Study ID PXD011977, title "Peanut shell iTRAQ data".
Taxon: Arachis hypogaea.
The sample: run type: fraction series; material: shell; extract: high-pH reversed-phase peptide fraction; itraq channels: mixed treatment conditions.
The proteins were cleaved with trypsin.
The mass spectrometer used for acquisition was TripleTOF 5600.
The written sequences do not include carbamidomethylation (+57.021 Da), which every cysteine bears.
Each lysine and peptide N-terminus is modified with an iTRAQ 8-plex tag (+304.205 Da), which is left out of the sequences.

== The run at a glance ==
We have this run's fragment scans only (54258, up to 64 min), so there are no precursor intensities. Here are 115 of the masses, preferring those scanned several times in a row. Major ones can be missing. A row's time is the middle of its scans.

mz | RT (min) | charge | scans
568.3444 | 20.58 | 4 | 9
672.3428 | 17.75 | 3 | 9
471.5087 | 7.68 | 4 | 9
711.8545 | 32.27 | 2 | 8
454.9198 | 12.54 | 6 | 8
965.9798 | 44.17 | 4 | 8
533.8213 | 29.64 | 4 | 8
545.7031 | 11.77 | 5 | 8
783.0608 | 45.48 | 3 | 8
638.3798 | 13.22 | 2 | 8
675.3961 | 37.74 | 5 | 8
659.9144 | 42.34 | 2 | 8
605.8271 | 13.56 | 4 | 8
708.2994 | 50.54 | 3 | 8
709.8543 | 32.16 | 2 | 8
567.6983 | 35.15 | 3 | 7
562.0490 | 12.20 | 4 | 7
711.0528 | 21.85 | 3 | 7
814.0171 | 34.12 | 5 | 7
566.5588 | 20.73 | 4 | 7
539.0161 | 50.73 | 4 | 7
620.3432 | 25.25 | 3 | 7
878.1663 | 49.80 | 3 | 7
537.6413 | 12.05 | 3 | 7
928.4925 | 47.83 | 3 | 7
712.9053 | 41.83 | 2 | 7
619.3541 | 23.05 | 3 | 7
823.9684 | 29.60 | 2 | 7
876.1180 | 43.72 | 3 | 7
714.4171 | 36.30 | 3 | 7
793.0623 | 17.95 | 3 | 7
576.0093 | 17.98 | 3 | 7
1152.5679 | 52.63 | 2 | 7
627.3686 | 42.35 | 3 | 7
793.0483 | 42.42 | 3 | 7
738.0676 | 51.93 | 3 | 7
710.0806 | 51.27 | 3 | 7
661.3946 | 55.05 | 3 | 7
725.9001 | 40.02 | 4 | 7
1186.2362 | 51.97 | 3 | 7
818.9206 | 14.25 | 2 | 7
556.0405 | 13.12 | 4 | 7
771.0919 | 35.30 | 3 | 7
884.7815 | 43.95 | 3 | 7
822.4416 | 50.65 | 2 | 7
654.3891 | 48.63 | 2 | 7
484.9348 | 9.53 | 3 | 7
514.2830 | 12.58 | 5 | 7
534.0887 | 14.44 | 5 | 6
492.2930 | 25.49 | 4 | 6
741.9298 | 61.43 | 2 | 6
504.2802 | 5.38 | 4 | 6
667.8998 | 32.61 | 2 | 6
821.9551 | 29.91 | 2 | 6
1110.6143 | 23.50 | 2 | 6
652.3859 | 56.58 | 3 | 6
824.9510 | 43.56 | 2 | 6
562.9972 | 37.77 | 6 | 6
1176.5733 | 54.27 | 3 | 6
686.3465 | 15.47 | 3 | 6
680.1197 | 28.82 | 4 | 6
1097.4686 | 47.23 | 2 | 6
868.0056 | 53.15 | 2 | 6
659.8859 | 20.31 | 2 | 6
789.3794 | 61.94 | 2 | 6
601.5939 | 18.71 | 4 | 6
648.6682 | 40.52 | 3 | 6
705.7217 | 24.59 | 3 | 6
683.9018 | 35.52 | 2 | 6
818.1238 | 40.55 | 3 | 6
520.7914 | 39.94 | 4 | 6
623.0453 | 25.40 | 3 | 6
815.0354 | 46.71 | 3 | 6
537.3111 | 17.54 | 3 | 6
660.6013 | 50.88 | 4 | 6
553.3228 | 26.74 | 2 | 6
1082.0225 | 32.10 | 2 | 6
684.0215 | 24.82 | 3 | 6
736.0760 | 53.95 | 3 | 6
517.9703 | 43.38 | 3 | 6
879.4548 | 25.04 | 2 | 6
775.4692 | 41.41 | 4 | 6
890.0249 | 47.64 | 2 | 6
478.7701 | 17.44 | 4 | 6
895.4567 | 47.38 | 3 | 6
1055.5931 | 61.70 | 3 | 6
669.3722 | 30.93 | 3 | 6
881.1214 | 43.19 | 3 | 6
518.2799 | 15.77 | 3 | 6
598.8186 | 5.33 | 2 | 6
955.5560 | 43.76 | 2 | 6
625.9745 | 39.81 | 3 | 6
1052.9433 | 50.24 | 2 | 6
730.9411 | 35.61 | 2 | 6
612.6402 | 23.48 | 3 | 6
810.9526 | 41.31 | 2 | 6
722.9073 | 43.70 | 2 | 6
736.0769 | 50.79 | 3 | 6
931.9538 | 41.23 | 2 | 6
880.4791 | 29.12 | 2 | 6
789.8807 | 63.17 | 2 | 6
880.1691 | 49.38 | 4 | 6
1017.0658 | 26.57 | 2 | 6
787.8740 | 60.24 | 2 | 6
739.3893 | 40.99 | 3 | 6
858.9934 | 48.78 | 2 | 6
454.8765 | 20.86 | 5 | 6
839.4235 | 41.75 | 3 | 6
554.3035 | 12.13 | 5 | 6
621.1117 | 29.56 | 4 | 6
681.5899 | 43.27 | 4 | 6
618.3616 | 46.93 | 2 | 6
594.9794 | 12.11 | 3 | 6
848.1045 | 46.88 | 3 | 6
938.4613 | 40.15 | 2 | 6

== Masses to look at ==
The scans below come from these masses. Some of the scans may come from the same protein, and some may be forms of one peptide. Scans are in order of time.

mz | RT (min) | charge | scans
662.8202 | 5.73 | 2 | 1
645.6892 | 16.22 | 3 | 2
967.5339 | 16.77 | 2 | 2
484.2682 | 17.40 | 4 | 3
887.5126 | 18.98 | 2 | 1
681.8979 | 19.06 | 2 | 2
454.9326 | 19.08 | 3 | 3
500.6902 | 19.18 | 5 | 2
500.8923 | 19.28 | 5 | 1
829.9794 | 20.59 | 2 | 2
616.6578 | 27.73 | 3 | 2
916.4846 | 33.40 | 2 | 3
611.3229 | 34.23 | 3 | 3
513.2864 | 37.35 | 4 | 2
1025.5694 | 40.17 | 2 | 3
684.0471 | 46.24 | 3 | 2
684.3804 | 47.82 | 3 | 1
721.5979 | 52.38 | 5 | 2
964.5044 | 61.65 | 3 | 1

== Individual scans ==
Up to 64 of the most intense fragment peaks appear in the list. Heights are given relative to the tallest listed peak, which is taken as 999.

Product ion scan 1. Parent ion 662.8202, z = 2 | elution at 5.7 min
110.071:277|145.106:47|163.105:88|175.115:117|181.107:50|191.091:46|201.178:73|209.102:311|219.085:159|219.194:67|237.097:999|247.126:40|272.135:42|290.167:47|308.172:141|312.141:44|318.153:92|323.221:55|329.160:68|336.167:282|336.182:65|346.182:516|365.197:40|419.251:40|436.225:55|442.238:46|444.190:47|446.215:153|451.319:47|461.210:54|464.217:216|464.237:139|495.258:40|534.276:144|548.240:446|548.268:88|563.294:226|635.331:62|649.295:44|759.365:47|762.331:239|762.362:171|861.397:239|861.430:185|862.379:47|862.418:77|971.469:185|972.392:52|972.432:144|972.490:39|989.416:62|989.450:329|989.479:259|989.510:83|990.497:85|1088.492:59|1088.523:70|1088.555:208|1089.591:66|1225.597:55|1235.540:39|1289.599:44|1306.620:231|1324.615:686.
Peak annotations: -
Peptide call: no peptide assigned

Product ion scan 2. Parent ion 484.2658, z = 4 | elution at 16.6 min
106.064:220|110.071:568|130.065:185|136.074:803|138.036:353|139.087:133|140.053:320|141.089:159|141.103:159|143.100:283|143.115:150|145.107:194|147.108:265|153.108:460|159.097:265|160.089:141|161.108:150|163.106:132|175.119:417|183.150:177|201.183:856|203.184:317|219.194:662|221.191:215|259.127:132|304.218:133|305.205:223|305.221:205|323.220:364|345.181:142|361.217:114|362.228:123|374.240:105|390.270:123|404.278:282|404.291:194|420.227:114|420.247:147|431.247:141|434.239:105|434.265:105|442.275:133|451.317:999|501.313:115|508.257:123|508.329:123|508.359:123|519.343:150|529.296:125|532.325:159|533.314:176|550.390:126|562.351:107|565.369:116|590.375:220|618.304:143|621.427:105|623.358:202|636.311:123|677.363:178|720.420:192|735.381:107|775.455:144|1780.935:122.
Peak annotations: {"451.317": "y1 +K", "550.390": "y2 +V", "621.427": "y3 +A", "404.278": "b1 +V", "136.074": "immonium Y"}
Peptide call: VSEGCEAYIAVK [90%]
Source protein: Cysteine synthase (Ahy_B04g072149, A0A444ZMJ6)

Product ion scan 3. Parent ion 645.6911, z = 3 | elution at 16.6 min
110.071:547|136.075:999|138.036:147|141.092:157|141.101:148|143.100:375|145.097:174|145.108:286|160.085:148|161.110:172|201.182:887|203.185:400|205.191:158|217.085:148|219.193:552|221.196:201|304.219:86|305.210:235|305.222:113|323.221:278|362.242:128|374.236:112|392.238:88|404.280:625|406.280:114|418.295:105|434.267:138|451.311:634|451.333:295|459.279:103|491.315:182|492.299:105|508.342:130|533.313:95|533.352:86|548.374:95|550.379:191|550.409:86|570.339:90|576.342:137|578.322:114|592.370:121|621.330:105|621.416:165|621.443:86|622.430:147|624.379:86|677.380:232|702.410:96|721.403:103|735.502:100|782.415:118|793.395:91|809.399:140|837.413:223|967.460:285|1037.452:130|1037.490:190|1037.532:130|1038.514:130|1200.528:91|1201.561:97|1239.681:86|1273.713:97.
Peak annotations: {"451.311": "y1 +K", "550.379": "y2 +V", "621.416": "y3 +A", "404.280": "b1 +V", "491.315": "b2 +S", "677.380": "b4 +EG", "837.413": "b5 +C", "1037.490": "b7 +EA", "1200.528": "b8 +Y", "533.352": "y2-NH3", "1239.681": "y8-H2O", "592.370": "a3", "136.075": "immonium Y", "305.210": "tag ion"}
Peptide call: VSEGCEAYIAVK with an M+1 precursor [99%]
Source protein: Cysteine synthase (Ahy_B04g072149, A0A444ZMJ6)

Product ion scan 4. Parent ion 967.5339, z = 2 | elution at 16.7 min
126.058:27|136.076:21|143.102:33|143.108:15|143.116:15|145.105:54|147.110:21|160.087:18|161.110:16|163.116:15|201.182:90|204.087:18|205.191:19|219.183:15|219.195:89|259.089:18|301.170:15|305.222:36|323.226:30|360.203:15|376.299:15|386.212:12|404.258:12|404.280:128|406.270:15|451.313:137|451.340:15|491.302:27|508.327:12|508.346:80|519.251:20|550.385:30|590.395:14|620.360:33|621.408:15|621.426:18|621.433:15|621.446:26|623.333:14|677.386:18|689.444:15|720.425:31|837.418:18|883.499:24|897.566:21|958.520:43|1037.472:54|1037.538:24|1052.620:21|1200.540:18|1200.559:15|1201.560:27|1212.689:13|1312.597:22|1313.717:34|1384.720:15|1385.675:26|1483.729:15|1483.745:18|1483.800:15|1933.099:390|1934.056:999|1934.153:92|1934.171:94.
The same neutral mass as scan 2, at another charge and at about the same time. Recurring here: scan 2's b1, y1, y2 and y3.
Peak annotations: {"451.313": "y1 +K", "550.385": "y2 +V", "621.426": "y3 +A", "897.566": "y5 +YI", "404.280": "b1 +V", "620.360": "b3 +SE", "677.386": "b4 +G", "837.418": "b5 +C", "1037.472": "b7 +EA", "1200.559": "b8 +Y", "1483.745": "b11 +IAV", "958.520": "precursor-H2O++", "1934.056": "precursor", "136.076": "immonium Y"}
Peptide call: VSEGCEAYIAVK [99%]
Source protein: Cysteine synthase (Ahy_B04g072149, A0A444ZMJ6)

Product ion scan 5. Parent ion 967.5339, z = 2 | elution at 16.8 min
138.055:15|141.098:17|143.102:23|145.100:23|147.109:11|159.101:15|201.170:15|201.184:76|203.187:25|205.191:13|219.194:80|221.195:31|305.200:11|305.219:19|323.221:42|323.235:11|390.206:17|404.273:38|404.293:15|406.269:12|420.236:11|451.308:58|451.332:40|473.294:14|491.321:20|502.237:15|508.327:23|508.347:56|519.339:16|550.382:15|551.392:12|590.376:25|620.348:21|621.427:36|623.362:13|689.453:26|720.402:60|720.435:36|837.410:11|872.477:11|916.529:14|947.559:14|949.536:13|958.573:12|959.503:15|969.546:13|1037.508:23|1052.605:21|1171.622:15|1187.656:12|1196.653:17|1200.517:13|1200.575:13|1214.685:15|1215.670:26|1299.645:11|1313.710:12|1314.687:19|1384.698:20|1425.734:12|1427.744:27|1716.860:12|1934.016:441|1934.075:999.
The same precursor as scan 4 and at about the same time. Recurring here: that scan's b1, b3, b5, y2 and y3.
Peak annotations: {"550.382": "y2 +VK", "621.427": "y3 +A", "1314.687": "y9", "404.273": "b1 +V", "491.321": "b2 +S", "620.348": "b3 +E", "837.410": "b5 +GC", "1384.698": "b10", "1425.734": "y10-H2O", "473.294": "b2-H2O"}
Peptide call: VSEGCEAYIAVK [90%]
Source protein: Cysteine synthase (Ahy_B04g072149, A0A444ZMJ6)

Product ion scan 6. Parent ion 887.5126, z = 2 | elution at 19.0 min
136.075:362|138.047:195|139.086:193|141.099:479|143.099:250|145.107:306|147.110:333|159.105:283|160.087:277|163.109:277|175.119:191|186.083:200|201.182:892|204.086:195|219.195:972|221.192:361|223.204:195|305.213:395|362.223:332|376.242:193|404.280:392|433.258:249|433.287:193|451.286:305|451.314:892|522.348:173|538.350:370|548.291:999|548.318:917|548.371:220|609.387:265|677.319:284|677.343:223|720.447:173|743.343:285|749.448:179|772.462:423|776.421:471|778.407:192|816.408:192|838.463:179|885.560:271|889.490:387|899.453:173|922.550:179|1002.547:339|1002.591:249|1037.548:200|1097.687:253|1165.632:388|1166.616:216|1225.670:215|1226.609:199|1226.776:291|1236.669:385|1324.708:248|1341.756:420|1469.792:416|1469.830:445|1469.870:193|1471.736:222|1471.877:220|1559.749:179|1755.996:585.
Peak annotations: {"451.314": "y1 +K", "538.350": "y2 +S", "609.387": "y3 +A", "772.462": "y4 +Y", "1097.687": "y7 +VLL", "1341.756": "y9 +N(deam)E", "548.291": "b3 +GAN(deam)", "677.343": "b4 +E", "776.421": "b5 +V", "889.490": "b6 +L", "1002.591": "b7 +L", "1165.632": "b8 +Y", "1236.669": "b9 +A", "1324.708": "y9-NH3", "136.075": "immonium Y", "305.213": "tag ion"}
Peptide call: GAN(deam)EVLLYASK [98%]
Source protein: Serine aminopeptidase S33 domain-containing protein (Ahy_B01g054973, A0A445AUM7)

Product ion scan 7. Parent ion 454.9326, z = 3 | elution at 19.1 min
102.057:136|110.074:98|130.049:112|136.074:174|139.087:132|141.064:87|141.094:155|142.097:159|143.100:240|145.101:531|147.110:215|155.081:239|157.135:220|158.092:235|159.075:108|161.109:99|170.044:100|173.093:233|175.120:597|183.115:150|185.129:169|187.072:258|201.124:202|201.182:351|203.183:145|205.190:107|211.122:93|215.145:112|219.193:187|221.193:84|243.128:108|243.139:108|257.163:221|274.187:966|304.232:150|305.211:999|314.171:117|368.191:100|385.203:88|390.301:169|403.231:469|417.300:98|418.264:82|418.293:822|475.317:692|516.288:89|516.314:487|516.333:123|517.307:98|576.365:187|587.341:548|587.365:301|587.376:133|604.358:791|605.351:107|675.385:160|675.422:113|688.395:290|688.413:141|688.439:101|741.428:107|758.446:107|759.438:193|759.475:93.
Peak annotations: {"175.120": "y1 +R", "274.187": "y2 +V", "403.231": "y3 +E", "516.314": "y4 +L", "587.341": "y5 +A", "688.395": "y6 +T", "759.438": "y7 +A", "418.293": "b1 +I", "475.317": "b2 +G", "604.358": "b3 +E", "675.385": "b4 +A", "158.092": "y1-NH3", "257.163": "y2-NH3", "741.428": "y7-H2O", "758.446": "b5-H2O", "390.301": "a1", "576.365": "a3", "155.081": "internal AT-H2O", "157.135": "internal AL-CO", "159.075": "internal GE-CO", "173.093": "internal AT", "185.129": "internal AL", "187.072": "internal GE", "314.171": "internal ALE", "305.211": "tag ion"}
Peptide call: IGEATALEVR [99%]
Source protein: Beta-glucosidase (Ahy_A10g047128, A0A445B1N9)

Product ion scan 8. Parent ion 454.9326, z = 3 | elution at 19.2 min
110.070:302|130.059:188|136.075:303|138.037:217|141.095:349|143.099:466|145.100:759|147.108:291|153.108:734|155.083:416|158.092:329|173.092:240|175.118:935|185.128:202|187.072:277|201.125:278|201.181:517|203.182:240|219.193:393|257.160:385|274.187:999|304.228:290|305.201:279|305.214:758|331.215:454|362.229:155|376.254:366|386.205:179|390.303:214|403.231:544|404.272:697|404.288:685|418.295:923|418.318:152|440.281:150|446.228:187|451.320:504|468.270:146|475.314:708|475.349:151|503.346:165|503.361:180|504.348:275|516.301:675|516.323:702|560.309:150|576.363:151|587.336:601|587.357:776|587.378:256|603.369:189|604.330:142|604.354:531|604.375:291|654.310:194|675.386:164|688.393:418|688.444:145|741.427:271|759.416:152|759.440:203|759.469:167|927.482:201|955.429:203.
Same precursor as scan 7 and at about the same time. Recurring here: scan 7's b3, b4, y1, y2, y3, y4, y6 and y7.
Peak annotations: {"175.118": "y1 +R", "274.187": "y2 +V", "403.231": "y3 +E", "516.323": "y4 +L", "587.357": "y5 +A", "688.393": "y6 +T", "759.440": "y7 +A", "418.295": "b1 +I", "475.314": "b2 +G", "604.354": "b3 +E", "675.386": "b4 +A", "158.092": "y1-NH3", "257.160": "y2-NH3", "386.205": "y3-NH3", "741.427": "y7-H2O", "927.482": "y9-H2O", "390.303": "a1", "576.363": "a3", "305.214": "tag ion"}
Peptide call: IGEATALEVR [99%]
Source protein: Beta-glucosidase (Ahy_A10g047128, A0A445B1N9)

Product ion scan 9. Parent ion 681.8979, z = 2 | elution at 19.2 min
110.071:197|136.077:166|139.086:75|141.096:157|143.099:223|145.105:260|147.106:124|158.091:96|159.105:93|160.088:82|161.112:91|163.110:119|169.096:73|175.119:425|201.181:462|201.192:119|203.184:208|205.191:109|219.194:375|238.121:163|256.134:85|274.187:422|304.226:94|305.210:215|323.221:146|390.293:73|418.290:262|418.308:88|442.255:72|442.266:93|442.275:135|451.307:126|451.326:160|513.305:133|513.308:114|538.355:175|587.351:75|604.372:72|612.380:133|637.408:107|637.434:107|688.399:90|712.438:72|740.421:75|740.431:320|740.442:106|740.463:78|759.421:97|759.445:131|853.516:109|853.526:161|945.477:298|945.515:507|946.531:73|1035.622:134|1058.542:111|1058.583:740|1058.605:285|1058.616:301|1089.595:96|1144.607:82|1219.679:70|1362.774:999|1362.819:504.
The same neutral mass as scan 7, in a different charge state and at about the same time. The peaks in common include that scan's b1, b3, y1, y2, y5, y6 and y7.
Peak annotations: {"175.119": "y1 +R", "274.187": "y2 +V", "587.351": "y5 +ALE", "688.399": "y6 +T", "759.445": "y7 +A", "945.515": "y9 +GE", "418.290": "b1 +I", "604.372": "b3 +GE", "1089.595": "b8", "158.091": "y1-NH3", "305.210": "tag ion"}
Peptide call: IGEATALEVR [99%]
Source protein: Beta-glucosidase (Ahy_A10g047128, A0A445B1N9)

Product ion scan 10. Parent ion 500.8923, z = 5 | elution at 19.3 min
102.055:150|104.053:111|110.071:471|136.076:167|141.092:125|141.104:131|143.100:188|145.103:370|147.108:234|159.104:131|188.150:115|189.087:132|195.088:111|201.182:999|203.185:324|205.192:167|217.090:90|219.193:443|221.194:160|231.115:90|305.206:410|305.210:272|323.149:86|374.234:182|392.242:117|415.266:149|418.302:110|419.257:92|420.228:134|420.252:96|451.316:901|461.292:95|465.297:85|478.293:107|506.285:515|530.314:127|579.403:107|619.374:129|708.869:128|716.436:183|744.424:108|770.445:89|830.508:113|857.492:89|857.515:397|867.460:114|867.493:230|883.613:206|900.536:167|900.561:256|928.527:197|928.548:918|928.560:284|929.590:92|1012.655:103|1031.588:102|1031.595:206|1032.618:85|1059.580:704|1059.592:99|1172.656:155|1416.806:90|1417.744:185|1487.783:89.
Peak annotations: {"451.316": "y1 +K", "883.613": "y2 +K", "1012.655": "y3 +E", "744.424": "b4", "857.515": "b5 +L", "928.548": "b6 +A", "1059.592": "b7 +M", "1172.656": "b8 +I", "708.869": "b10++ +ED", "1487.783": "b11 +A", "1031.595": "y13-H2O++", "420.252": "b5-H2O++", "392.242": "a1", "716.436": "a4", "1031.588": "a7", "102.055": "immonium E", "104.053": "immonium M", "305.210": "tag ion"}
Peptide call: DRPALAMIEDAEKK with an M+1 precursor [99%]
Source protein: Cysteine synthase (Ahy_B04g072149, A0A444ZMJ6)

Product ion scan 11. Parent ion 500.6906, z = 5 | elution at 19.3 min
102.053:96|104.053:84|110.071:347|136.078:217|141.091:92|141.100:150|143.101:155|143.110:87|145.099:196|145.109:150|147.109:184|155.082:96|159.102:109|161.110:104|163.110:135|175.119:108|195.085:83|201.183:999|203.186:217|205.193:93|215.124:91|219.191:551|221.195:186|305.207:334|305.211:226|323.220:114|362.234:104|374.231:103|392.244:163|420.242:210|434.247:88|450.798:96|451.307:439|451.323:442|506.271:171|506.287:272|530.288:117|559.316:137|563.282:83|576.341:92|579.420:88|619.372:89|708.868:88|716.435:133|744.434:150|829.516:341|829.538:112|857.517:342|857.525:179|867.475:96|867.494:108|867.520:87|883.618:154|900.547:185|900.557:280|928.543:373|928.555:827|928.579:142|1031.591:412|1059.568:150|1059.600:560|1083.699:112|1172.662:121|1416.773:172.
Peak annotations: {"451.323": "y1 +K", "883.618": "y2 +K", "1083.699": "y4 +AE", "420.242": "b1 +D", "576.341": "b2 +R", "744.434": "b4 +PA", "857.517": "b5 +L", "928.555": "b6 +A", "1059.600": "b7 +M", "1172.662": "b8 +I", "1416.773": "b10 +ED", "708.868": "b10++", "1031.591": "y13-H2O++", "559.316": "b2-NH3", "392.244": "a1", "716.435": "a4", "900.557": "a6", "104.053": "immonium M"}
Peptide call: DRPALAMIEDAEKK [99%]
Source protein: Cysteine synthase (Ahy_B04g072149, A0A444ZMJ6)

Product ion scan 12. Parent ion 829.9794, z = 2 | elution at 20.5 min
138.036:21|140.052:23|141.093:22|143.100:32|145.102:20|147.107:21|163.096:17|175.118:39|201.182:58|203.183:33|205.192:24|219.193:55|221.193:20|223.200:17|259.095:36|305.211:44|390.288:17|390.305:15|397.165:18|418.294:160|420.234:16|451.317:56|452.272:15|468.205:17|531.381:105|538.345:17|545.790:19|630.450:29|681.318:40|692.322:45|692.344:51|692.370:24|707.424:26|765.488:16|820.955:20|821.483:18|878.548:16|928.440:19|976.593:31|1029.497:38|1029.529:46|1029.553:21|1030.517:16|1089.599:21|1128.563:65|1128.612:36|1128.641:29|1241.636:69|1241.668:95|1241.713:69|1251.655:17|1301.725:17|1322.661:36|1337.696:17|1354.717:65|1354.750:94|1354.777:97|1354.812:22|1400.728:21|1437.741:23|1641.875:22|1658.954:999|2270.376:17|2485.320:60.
Peak annotations: {"175.118": "y1 +R", "692.344": "y6", "1029.497": "y9 +TVH", "1128.563": "y10 +V", "1241.668": "y11 +I", "418.294": "b1 +L", "531.381": "b2 +I", "630.450": "b3 +V", "390.305": "a1", "821.483": "precursor-NH3++", "1658.954": "precursor", "305.211": "tag ion"}
Peptide call: LIVTVHPSFGER [90%]
Source protein: Cysteine synthase (Ahy_B04g072149, A0A444ZMJ6)

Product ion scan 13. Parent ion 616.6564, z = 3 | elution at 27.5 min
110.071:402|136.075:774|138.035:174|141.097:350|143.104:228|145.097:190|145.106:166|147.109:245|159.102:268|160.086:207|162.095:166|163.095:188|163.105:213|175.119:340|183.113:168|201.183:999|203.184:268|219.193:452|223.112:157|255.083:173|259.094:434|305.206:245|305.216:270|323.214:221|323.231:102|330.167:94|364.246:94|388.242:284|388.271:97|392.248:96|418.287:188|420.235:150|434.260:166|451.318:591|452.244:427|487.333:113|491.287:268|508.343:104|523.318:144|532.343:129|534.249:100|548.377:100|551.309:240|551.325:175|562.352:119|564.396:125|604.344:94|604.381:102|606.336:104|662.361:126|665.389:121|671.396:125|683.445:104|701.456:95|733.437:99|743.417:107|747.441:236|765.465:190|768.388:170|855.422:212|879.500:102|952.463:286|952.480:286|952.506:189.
Peak annotations: {"175.119": "y1 +R", "768.388": "y6", "855.422": "y7 +S", "952.480": "y8 +P", "452.244": "b1 +M(ox)", "551.309": "b2 +V", "747.441": "b4-H2O", "523.318": "a2", "330.167": "internal SLE", "136.075": "immonium Y"}
Peptide call: M(ox)VLTMPSYTSLER [98%]
Source protein: Cysteine synthase (Ahy_B04g072149, A0A444ZMJ6)

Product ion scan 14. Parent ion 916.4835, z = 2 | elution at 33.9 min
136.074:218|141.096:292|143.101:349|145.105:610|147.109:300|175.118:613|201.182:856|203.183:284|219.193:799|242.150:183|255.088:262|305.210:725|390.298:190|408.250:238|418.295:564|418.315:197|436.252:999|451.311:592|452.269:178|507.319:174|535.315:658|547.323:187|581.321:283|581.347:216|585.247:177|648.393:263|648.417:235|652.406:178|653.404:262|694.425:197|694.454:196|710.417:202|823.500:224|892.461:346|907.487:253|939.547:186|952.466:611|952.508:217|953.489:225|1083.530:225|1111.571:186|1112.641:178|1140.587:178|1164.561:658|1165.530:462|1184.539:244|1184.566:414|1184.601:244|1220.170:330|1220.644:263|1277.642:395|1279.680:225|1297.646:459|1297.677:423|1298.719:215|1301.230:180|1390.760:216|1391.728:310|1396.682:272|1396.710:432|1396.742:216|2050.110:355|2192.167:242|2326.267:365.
Relative to scan 13, this peptide measures about 15.99 Da lighter. Recurring here: that scan's y1 and y8. Shifted by that mass: scan 13's b1 to 436.252, b2 to 535.315.
Peak annotations: {"175.118": "y1 +R", "952.466": "y8", "1083.530": "y9 +M", "1184.566": "y10 +T", "1297.646": "y11 +L", "1396.710": "y12 +V", "436.252": "b1 +M", "535.315": "b2 +V", "648.417": "b3 +L", "408.250": "a1", "507.319": "a2", "907.487": "precursor-H2O++", "136.074": "immonium Y", "305.210": "tag ion"}
Peptide call: MVLTMPSYTSLER [99%]
Source protein: Cysteine synthase (Ahy_B04g072149, A0A444ZMJ6)

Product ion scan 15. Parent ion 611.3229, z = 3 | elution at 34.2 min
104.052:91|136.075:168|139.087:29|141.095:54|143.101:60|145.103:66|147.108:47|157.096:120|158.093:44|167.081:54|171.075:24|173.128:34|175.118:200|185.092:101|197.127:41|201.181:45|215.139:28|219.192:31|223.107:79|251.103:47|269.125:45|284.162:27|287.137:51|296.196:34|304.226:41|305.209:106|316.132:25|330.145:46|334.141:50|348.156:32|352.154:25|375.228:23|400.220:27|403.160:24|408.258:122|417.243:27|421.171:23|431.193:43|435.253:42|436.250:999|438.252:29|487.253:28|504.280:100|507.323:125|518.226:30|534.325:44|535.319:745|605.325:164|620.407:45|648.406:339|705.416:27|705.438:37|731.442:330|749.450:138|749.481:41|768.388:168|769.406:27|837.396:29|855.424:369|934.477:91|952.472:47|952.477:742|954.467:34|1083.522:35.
The same neutral mass as scan 14, at another charge and at about the same time. The peaks in common include scan 14's b1, b2, b3, y1, y8 and y9.
Peak annotations: {"175.118": "y1 +R", "417.243": "y3 +LE", "504.280": "y4 +S", "605.325": "y5 +T", "768.388": "y6 +Y", "855.424": "y7 +S", "952.472": "y8 +P", "1083.522": "y9 +M", "436.250": "b1 +M", "535.319": "b2 +V", "648.406": "b3 +L", "749.450": "b4 +T", "158.093": "y1-NH3", "287.137": "y2-NH3", "400.220": "y3-NH3", "487.253": "y4-NH3", "837.396": "y7-H2O", "934.477": "y8-H2O", "731.442": "b4-H2O", "408.258": "a1", "507.323": "a2", "620.407": "a3", "157.096": "internal PS-CO", "167.081": "internal PS-H2O", "185.092": "internal PS", "197.127": "internal LT-H2O", "215.139": "internal LT", "223.107": "internal SY-CO", "251.103": "internal SY", "316.132": "internal MPS", "330.145": "internal TMP", "348.156": "internal PSY", "104.052": "immonium M", "136.075": "immonium Y"}
Peptide call: MVLTMPSYTSLER [99%]
Source protein: Cysteine synthase (Ahy_B04g072149, A0A444ZMJ6)

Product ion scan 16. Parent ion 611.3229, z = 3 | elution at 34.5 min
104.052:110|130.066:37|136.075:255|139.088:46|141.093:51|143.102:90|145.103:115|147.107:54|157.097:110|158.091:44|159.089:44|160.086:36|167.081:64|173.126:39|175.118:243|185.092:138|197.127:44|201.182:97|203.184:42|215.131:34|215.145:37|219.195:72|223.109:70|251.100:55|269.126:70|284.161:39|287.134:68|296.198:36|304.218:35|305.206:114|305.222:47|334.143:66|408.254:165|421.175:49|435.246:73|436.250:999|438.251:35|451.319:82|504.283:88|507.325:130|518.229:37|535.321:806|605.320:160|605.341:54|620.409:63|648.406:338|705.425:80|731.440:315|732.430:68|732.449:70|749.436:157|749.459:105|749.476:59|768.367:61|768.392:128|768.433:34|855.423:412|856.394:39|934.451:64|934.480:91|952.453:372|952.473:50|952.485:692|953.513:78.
The same precursor as scan 15 and at about the same time. The peaks in common include scan 15's b3, b4, y1, y4, y5, y6, y7 and y8.
Peak annotations: {"175.118": "y1 +R", "504.283": "y4 +SLE", "605.320": "y5 +T", "768.392": "y6 +Y", "855.423": "y7 +S", "952.473": "y8 +P", "436.250": "b1 +M", "535.321": "b2 +V", "648.406": "b3 +L", "749.459": "b4 +T", "158.091": "y1-NH3", "287.134": "y2-NH3", "934.451": "y8-H2O", "731.440": "b4-H2O", "408.254": "a1", "507.325": "a2", "620.409": "a3", "157.097": "internal PS-CO", "167.081": "internal PS-H2O", "185.092": "internal PS", "223.109": "internal SY-CO", "251.100": "internal SY", "104.052": "immonium M", "136.075": "immonium Y", "732.449": "b4-H2O isotope"}
Peptide call: MVLTMPSYTSLER [99%]
Source protein: Cysteine synthase (Ahy_B04g072149, A0A444ZMJ6)

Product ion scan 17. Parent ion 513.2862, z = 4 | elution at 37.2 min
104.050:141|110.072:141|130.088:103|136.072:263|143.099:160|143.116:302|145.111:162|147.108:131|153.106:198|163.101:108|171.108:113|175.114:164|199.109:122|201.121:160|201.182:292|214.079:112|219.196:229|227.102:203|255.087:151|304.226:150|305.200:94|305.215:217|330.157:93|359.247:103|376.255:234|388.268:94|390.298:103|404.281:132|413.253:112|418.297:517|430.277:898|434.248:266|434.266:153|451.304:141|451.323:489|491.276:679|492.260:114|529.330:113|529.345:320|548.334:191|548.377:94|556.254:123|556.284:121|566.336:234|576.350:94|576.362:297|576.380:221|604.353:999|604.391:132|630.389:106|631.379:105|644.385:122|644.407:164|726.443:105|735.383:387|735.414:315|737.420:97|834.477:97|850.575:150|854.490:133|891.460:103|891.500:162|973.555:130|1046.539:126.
Peak annotations: {"359.247": "y3 +ALR", "430.277": "y4 +A", "529.345": "y5 +V", "630.389": "y6 +T", "1046.539": "y11", "434.248": "b1 +E", "491.276": "b2 +G", "604.353": "b3 +L", "735.414": "b4 +M", "834.477": "b5 +V", "891.500": "b6 +G", "413.253": "y4-NH3", "854.490": "y9-H2O", "576.362": "a3", "104.050": "immonium M", "305.215": "tag ion"}
Peptide call: EGLMVGISSGANTVAALR [99%]
Source protein: Cysteine synthase (Ahy_B04g072149, A0A444ZMJ6)

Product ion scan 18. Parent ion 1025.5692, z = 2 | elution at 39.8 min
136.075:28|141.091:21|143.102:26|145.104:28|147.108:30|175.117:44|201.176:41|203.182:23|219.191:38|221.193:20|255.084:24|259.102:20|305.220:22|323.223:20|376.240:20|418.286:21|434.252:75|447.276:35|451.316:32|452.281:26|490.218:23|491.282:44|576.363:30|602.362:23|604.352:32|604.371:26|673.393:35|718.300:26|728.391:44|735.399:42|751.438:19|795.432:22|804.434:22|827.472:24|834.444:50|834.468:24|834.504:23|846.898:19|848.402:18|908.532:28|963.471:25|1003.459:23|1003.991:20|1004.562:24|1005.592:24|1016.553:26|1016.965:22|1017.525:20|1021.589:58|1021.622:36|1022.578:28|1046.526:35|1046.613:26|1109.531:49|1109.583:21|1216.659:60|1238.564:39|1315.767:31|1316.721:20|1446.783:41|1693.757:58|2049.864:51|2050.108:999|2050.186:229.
The same neutral mass as scan 17, in a different charge state, but 3 min later. Recurring here: scan 17's b1, b2, b3, b4 and b5.
Peak annotations: {"175.117": "y1 +R", "1216.659": "y13", "1446.783": "y15 +MV", "434.252": "b1 +E", "491.282": "b2 +G", "604.352": "b3 +L", "735.399": "b4 +M", "834.468": "b5 +V", "1004.562": "b7 +GI", "576.363": "a3", "1016.553": "precursor-H2O++", "2050.108": "precursor"}
Peptide call: EGLMVGISSGANTVAALR [90%]
Source protein: Cysteine synthase (Ahy_B04g072149, A0A444ZMJ6)

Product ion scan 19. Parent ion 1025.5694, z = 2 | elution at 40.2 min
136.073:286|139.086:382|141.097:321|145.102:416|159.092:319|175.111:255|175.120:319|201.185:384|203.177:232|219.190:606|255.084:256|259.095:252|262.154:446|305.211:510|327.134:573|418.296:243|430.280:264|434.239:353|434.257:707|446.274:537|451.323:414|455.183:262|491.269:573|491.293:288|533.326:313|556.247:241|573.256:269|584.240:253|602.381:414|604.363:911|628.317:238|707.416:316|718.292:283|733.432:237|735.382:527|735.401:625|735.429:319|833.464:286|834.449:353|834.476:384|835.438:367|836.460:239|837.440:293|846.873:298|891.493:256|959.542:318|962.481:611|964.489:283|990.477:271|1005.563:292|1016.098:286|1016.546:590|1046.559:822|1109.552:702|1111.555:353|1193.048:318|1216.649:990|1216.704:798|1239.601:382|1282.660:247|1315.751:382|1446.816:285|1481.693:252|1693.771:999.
Same precursor as scan 18 and at about the same time. The peaks in common include scan 18's b1, b3, b4, b5, y1 and y13.
Peak annotations: {"175.120": "y1 +R", "430.280": "y4 +AAL", "959.542": "y10", "1046.559": "y11 +S", "1216.649": "y13 +GI", "1315.751": "y14 +V", "434.257": "b1 +E", "491.269": "b2 +G", "604.363": "b3 +L", "735.401": "b4 +M", "834.476": "b5 +V", "891.493": "b6 +G", "1016.546": "precursor-H2O++"}
Peptide call: EGLMVGISSGANTVAALR [99%]
Source protein: Cysteine synthase (Ahy_B04g072149, A0A444ZMJ6)

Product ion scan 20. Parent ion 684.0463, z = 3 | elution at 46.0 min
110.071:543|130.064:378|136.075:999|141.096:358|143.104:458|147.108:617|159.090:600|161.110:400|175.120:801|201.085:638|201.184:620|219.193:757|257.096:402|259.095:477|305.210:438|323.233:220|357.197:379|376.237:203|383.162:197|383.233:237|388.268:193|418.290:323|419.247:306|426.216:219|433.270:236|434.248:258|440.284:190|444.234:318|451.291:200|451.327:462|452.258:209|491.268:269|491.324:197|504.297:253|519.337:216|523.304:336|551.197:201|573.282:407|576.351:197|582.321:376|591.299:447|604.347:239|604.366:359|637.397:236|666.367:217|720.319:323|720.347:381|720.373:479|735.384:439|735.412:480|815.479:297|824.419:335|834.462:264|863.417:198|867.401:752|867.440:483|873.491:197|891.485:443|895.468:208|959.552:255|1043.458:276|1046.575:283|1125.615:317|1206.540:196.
Same neutral mass as scan 17, in a different charge state, but 9 min later. The peaks in common include that scan's b1, b2, b3, b4, b5 and b6.
Peak annotations: {"175.120": "y1 +R", "815.479": "y8", "1046.575": "y11 +SSG", "434.248": "b1 +E", "491.268": "b2 +G", "604.366": "b3 +L", "735.412": "b4 +M", "834.462": "b5 +V", "891.485": "b6 +G", "873.491": "b6-H2O"}
Peptide call: EGLMVGISSGANTVAALR [99%]
Source protein: Cysteine synthase (Ahy_B04g072149, A0A444ZMJ6)

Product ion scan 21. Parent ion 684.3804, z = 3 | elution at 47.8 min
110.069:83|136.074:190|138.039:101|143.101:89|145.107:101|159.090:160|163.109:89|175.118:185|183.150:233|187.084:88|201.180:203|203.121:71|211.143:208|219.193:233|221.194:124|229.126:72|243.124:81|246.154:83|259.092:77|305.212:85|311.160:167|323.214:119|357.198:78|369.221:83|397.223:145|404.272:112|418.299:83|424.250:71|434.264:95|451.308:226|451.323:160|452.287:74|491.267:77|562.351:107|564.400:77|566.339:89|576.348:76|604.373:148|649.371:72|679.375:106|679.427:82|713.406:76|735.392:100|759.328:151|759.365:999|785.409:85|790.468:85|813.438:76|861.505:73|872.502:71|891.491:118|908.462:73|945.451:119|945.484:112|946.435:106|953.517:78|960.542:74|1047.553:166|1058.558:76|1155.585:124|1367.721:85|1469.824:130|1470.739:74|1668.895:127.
Peak annotations: -
Peptide call: no peptide assigned

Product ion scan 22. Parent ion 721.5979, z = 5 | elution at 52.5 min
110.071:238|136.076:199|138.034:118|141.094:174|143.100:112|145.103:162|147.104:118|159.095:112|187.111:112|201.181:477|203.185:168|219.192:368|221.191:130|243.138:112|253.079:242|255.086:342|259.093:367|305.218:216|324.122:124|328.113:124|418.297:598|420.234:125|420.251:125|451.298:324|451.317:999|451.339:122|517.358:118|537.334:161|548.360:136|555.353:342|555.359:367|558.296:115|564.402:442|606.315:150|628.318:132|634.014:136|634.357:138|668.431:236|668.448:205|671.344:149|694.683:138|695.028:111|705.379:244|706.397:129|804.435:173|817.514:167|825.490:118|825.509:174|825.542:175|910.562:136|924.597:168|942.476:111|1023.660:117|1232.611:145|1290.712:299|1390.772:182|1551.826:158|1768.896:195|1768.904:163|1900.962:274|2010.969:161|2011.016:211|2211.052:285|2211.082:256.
Peak annotations: {"451.317": "y1 +K", "564.402": "y2 +I", "825.509": "y4 +NF", "924.597": "y5 +V", "1023.660": "y6 +V", "418.297": "b1 +L", "555.353": "b2 +H", "668.448": "b3 +I", "910.562": "b5 +IE", "1290.712": "b9", "1768.904": "b13", "628.318": "b14+++ +N", "2011.016": "b15 +Q", "694.683": "b16+++ +A", "2211.082": "b17 +E", "537.334": "b2-H2O", "1232.611": "b20-H2O++", "110.071": "immonium H", "136.076": "immonium Y"}
Peptide call: LHIIEGAN(deam)HVYTDNQAELASVVVNFIK [90%]
Source protein: Serine aminopeptidase S33 domain-containing protein (Ahy_B01g054973, A0A445AUM7)

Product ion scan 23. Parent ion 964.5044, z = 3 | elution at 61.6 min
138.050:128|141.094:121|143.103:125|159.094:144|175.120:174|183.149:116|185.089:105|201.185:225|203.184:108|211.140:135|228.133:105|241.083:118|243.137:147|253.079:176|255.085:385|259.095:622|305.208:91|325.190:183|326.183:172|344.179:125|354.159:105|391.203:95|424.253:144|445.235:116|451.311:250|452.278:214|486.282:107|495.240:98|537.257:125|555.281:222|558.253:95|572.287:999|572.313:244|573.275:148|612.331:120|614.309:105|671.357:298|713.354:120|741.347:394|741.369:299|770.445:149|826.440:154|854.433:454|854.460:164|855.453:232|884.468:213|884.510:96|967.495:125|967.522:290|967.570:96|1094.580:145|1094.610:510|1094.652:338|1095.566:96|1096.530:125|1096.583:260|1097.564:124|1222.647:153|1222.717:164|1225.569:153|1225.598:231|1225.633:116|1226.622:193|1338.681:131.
Peak annotations: {"175.120": "y1 +R", "572.287": "y4 +PNW", "671.357": "y5 +V", "770.445": "y6 +V", "884.468": "y7 +N", "1094.610": "y9 +PL", "1222.647": "y10 +Q", "452.278": "b1 +F", "741.347": "b3 +CE", "854.433": "b4 +I", "967.522": "b5 +L", "1096.583": "b6 +E", "1225.598": "b7 +E", "1338.681": "b8 +I", "713.354": "a3", "826.440": "a4", "344.179": "internal EIT", "424.253": "internal PLNV", "159.094": "immonium W"}
Peptide call: FCEILEEITTEQPLNVVPNWR [99%]
Source protein: RING-type E3 ubiquitin transferase (Ahy_B09g094755, A0A444XC34)

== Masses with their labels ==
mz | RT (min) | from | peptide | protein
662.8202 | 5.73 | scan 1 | unassigned | -
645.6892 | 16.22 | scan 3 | VSEGCEAYIAVK with an M+1 precursor | Cysteine synthase (A0A444ZMJ6)
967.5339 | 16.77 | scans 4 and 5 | VSEGCEAYIAVK | Cysteine synthase (A0A444ZMJ6)
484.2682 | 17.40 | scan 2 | VSEGCEAYIAVK | Cysteine synthase (A0A444ZMJ6)
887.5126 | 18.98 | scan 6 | GAN(deam)EVLLYASK | Serine aminopeptidase S33 domain-containing protein (A0A445AUM7)
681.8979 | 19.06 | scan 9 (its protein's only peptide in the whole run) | IGEATALEVR | Beta-glucosidase (A0A445B1N9) (rests on one peptide)
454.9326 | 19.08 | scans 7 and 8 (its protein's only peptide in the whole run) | IGEATALEVR | Beta-glucosidase (A0A445B1N9) (rests on one peptide)
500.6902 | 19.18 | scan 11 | DRPALAMIEDAEKK | Cysteine synthase (A0A444ZMJ6)
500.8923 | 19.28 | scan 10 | DRPALAMIEDAEKK with an M+1 precursor | Cysteine synthase (A0A444ZMJ6)
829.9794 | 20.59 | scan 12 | LIVTVHPSFGER | Cysteine synthase (A0A444ZMJ6)
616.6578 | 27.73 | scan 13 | M(ox)VLTMPSYTSLER | Cysteine synthase (A0A444ZMJ6)
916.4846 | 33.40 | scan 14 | MVLTMPSYTSLER | Cysteine synthase (A0A444ZMJ6)
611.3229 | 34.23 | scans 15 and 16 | MVLTMPSYTSLER | Cysteine synthase (A0A444ZMJ6)
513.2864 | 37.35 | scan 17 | EGLMVGISSGANTVAALR | Cysteine synthase (A0A444ZMJ6)
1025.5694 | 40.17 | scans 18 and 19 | EGLMVGISSGANTVAALR | Cysteine synthase (A0A444ZMJ6)
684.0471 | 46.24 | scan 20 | EGLMVGISSGANTVAALR | Cysteine synthase (A0A444ZMJ6)
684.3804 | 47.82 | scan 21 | unassigned | -
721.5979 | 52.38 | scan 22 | LHIIEGAN(deam)HVYTDNQAELASVVVNFIK | Serine aminopeptidase S33 domain-containing protein (A0A445AUM7)
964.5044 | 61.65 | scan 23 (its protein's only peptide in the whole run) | FCEILEEITTEQPLNVVPNWR | RING-type E3 ubiquitin transferase (A0A444XC34) (rests on one peptide)

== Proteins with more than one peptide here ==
- Scans 2, 3, 4, 5, 10, 11, 12, 13, 14, 15, 16, 17, 18, 19 and 20: 5 peptides of Cysteine synthase (Ahy_B04g072149, A0A444ZMJ6). These scans cover residues 79-90, 102-115, 148-160, 321-338 and 349-360 of its 383 residues.
- Scans 6 and 22: 2 peptides of Serine aminopeptidase S33 domain-containing protein (Ahy_B01g054973, A0A445AUM7). These scans cover residues 112-122 and 227-253 of its 260 residues.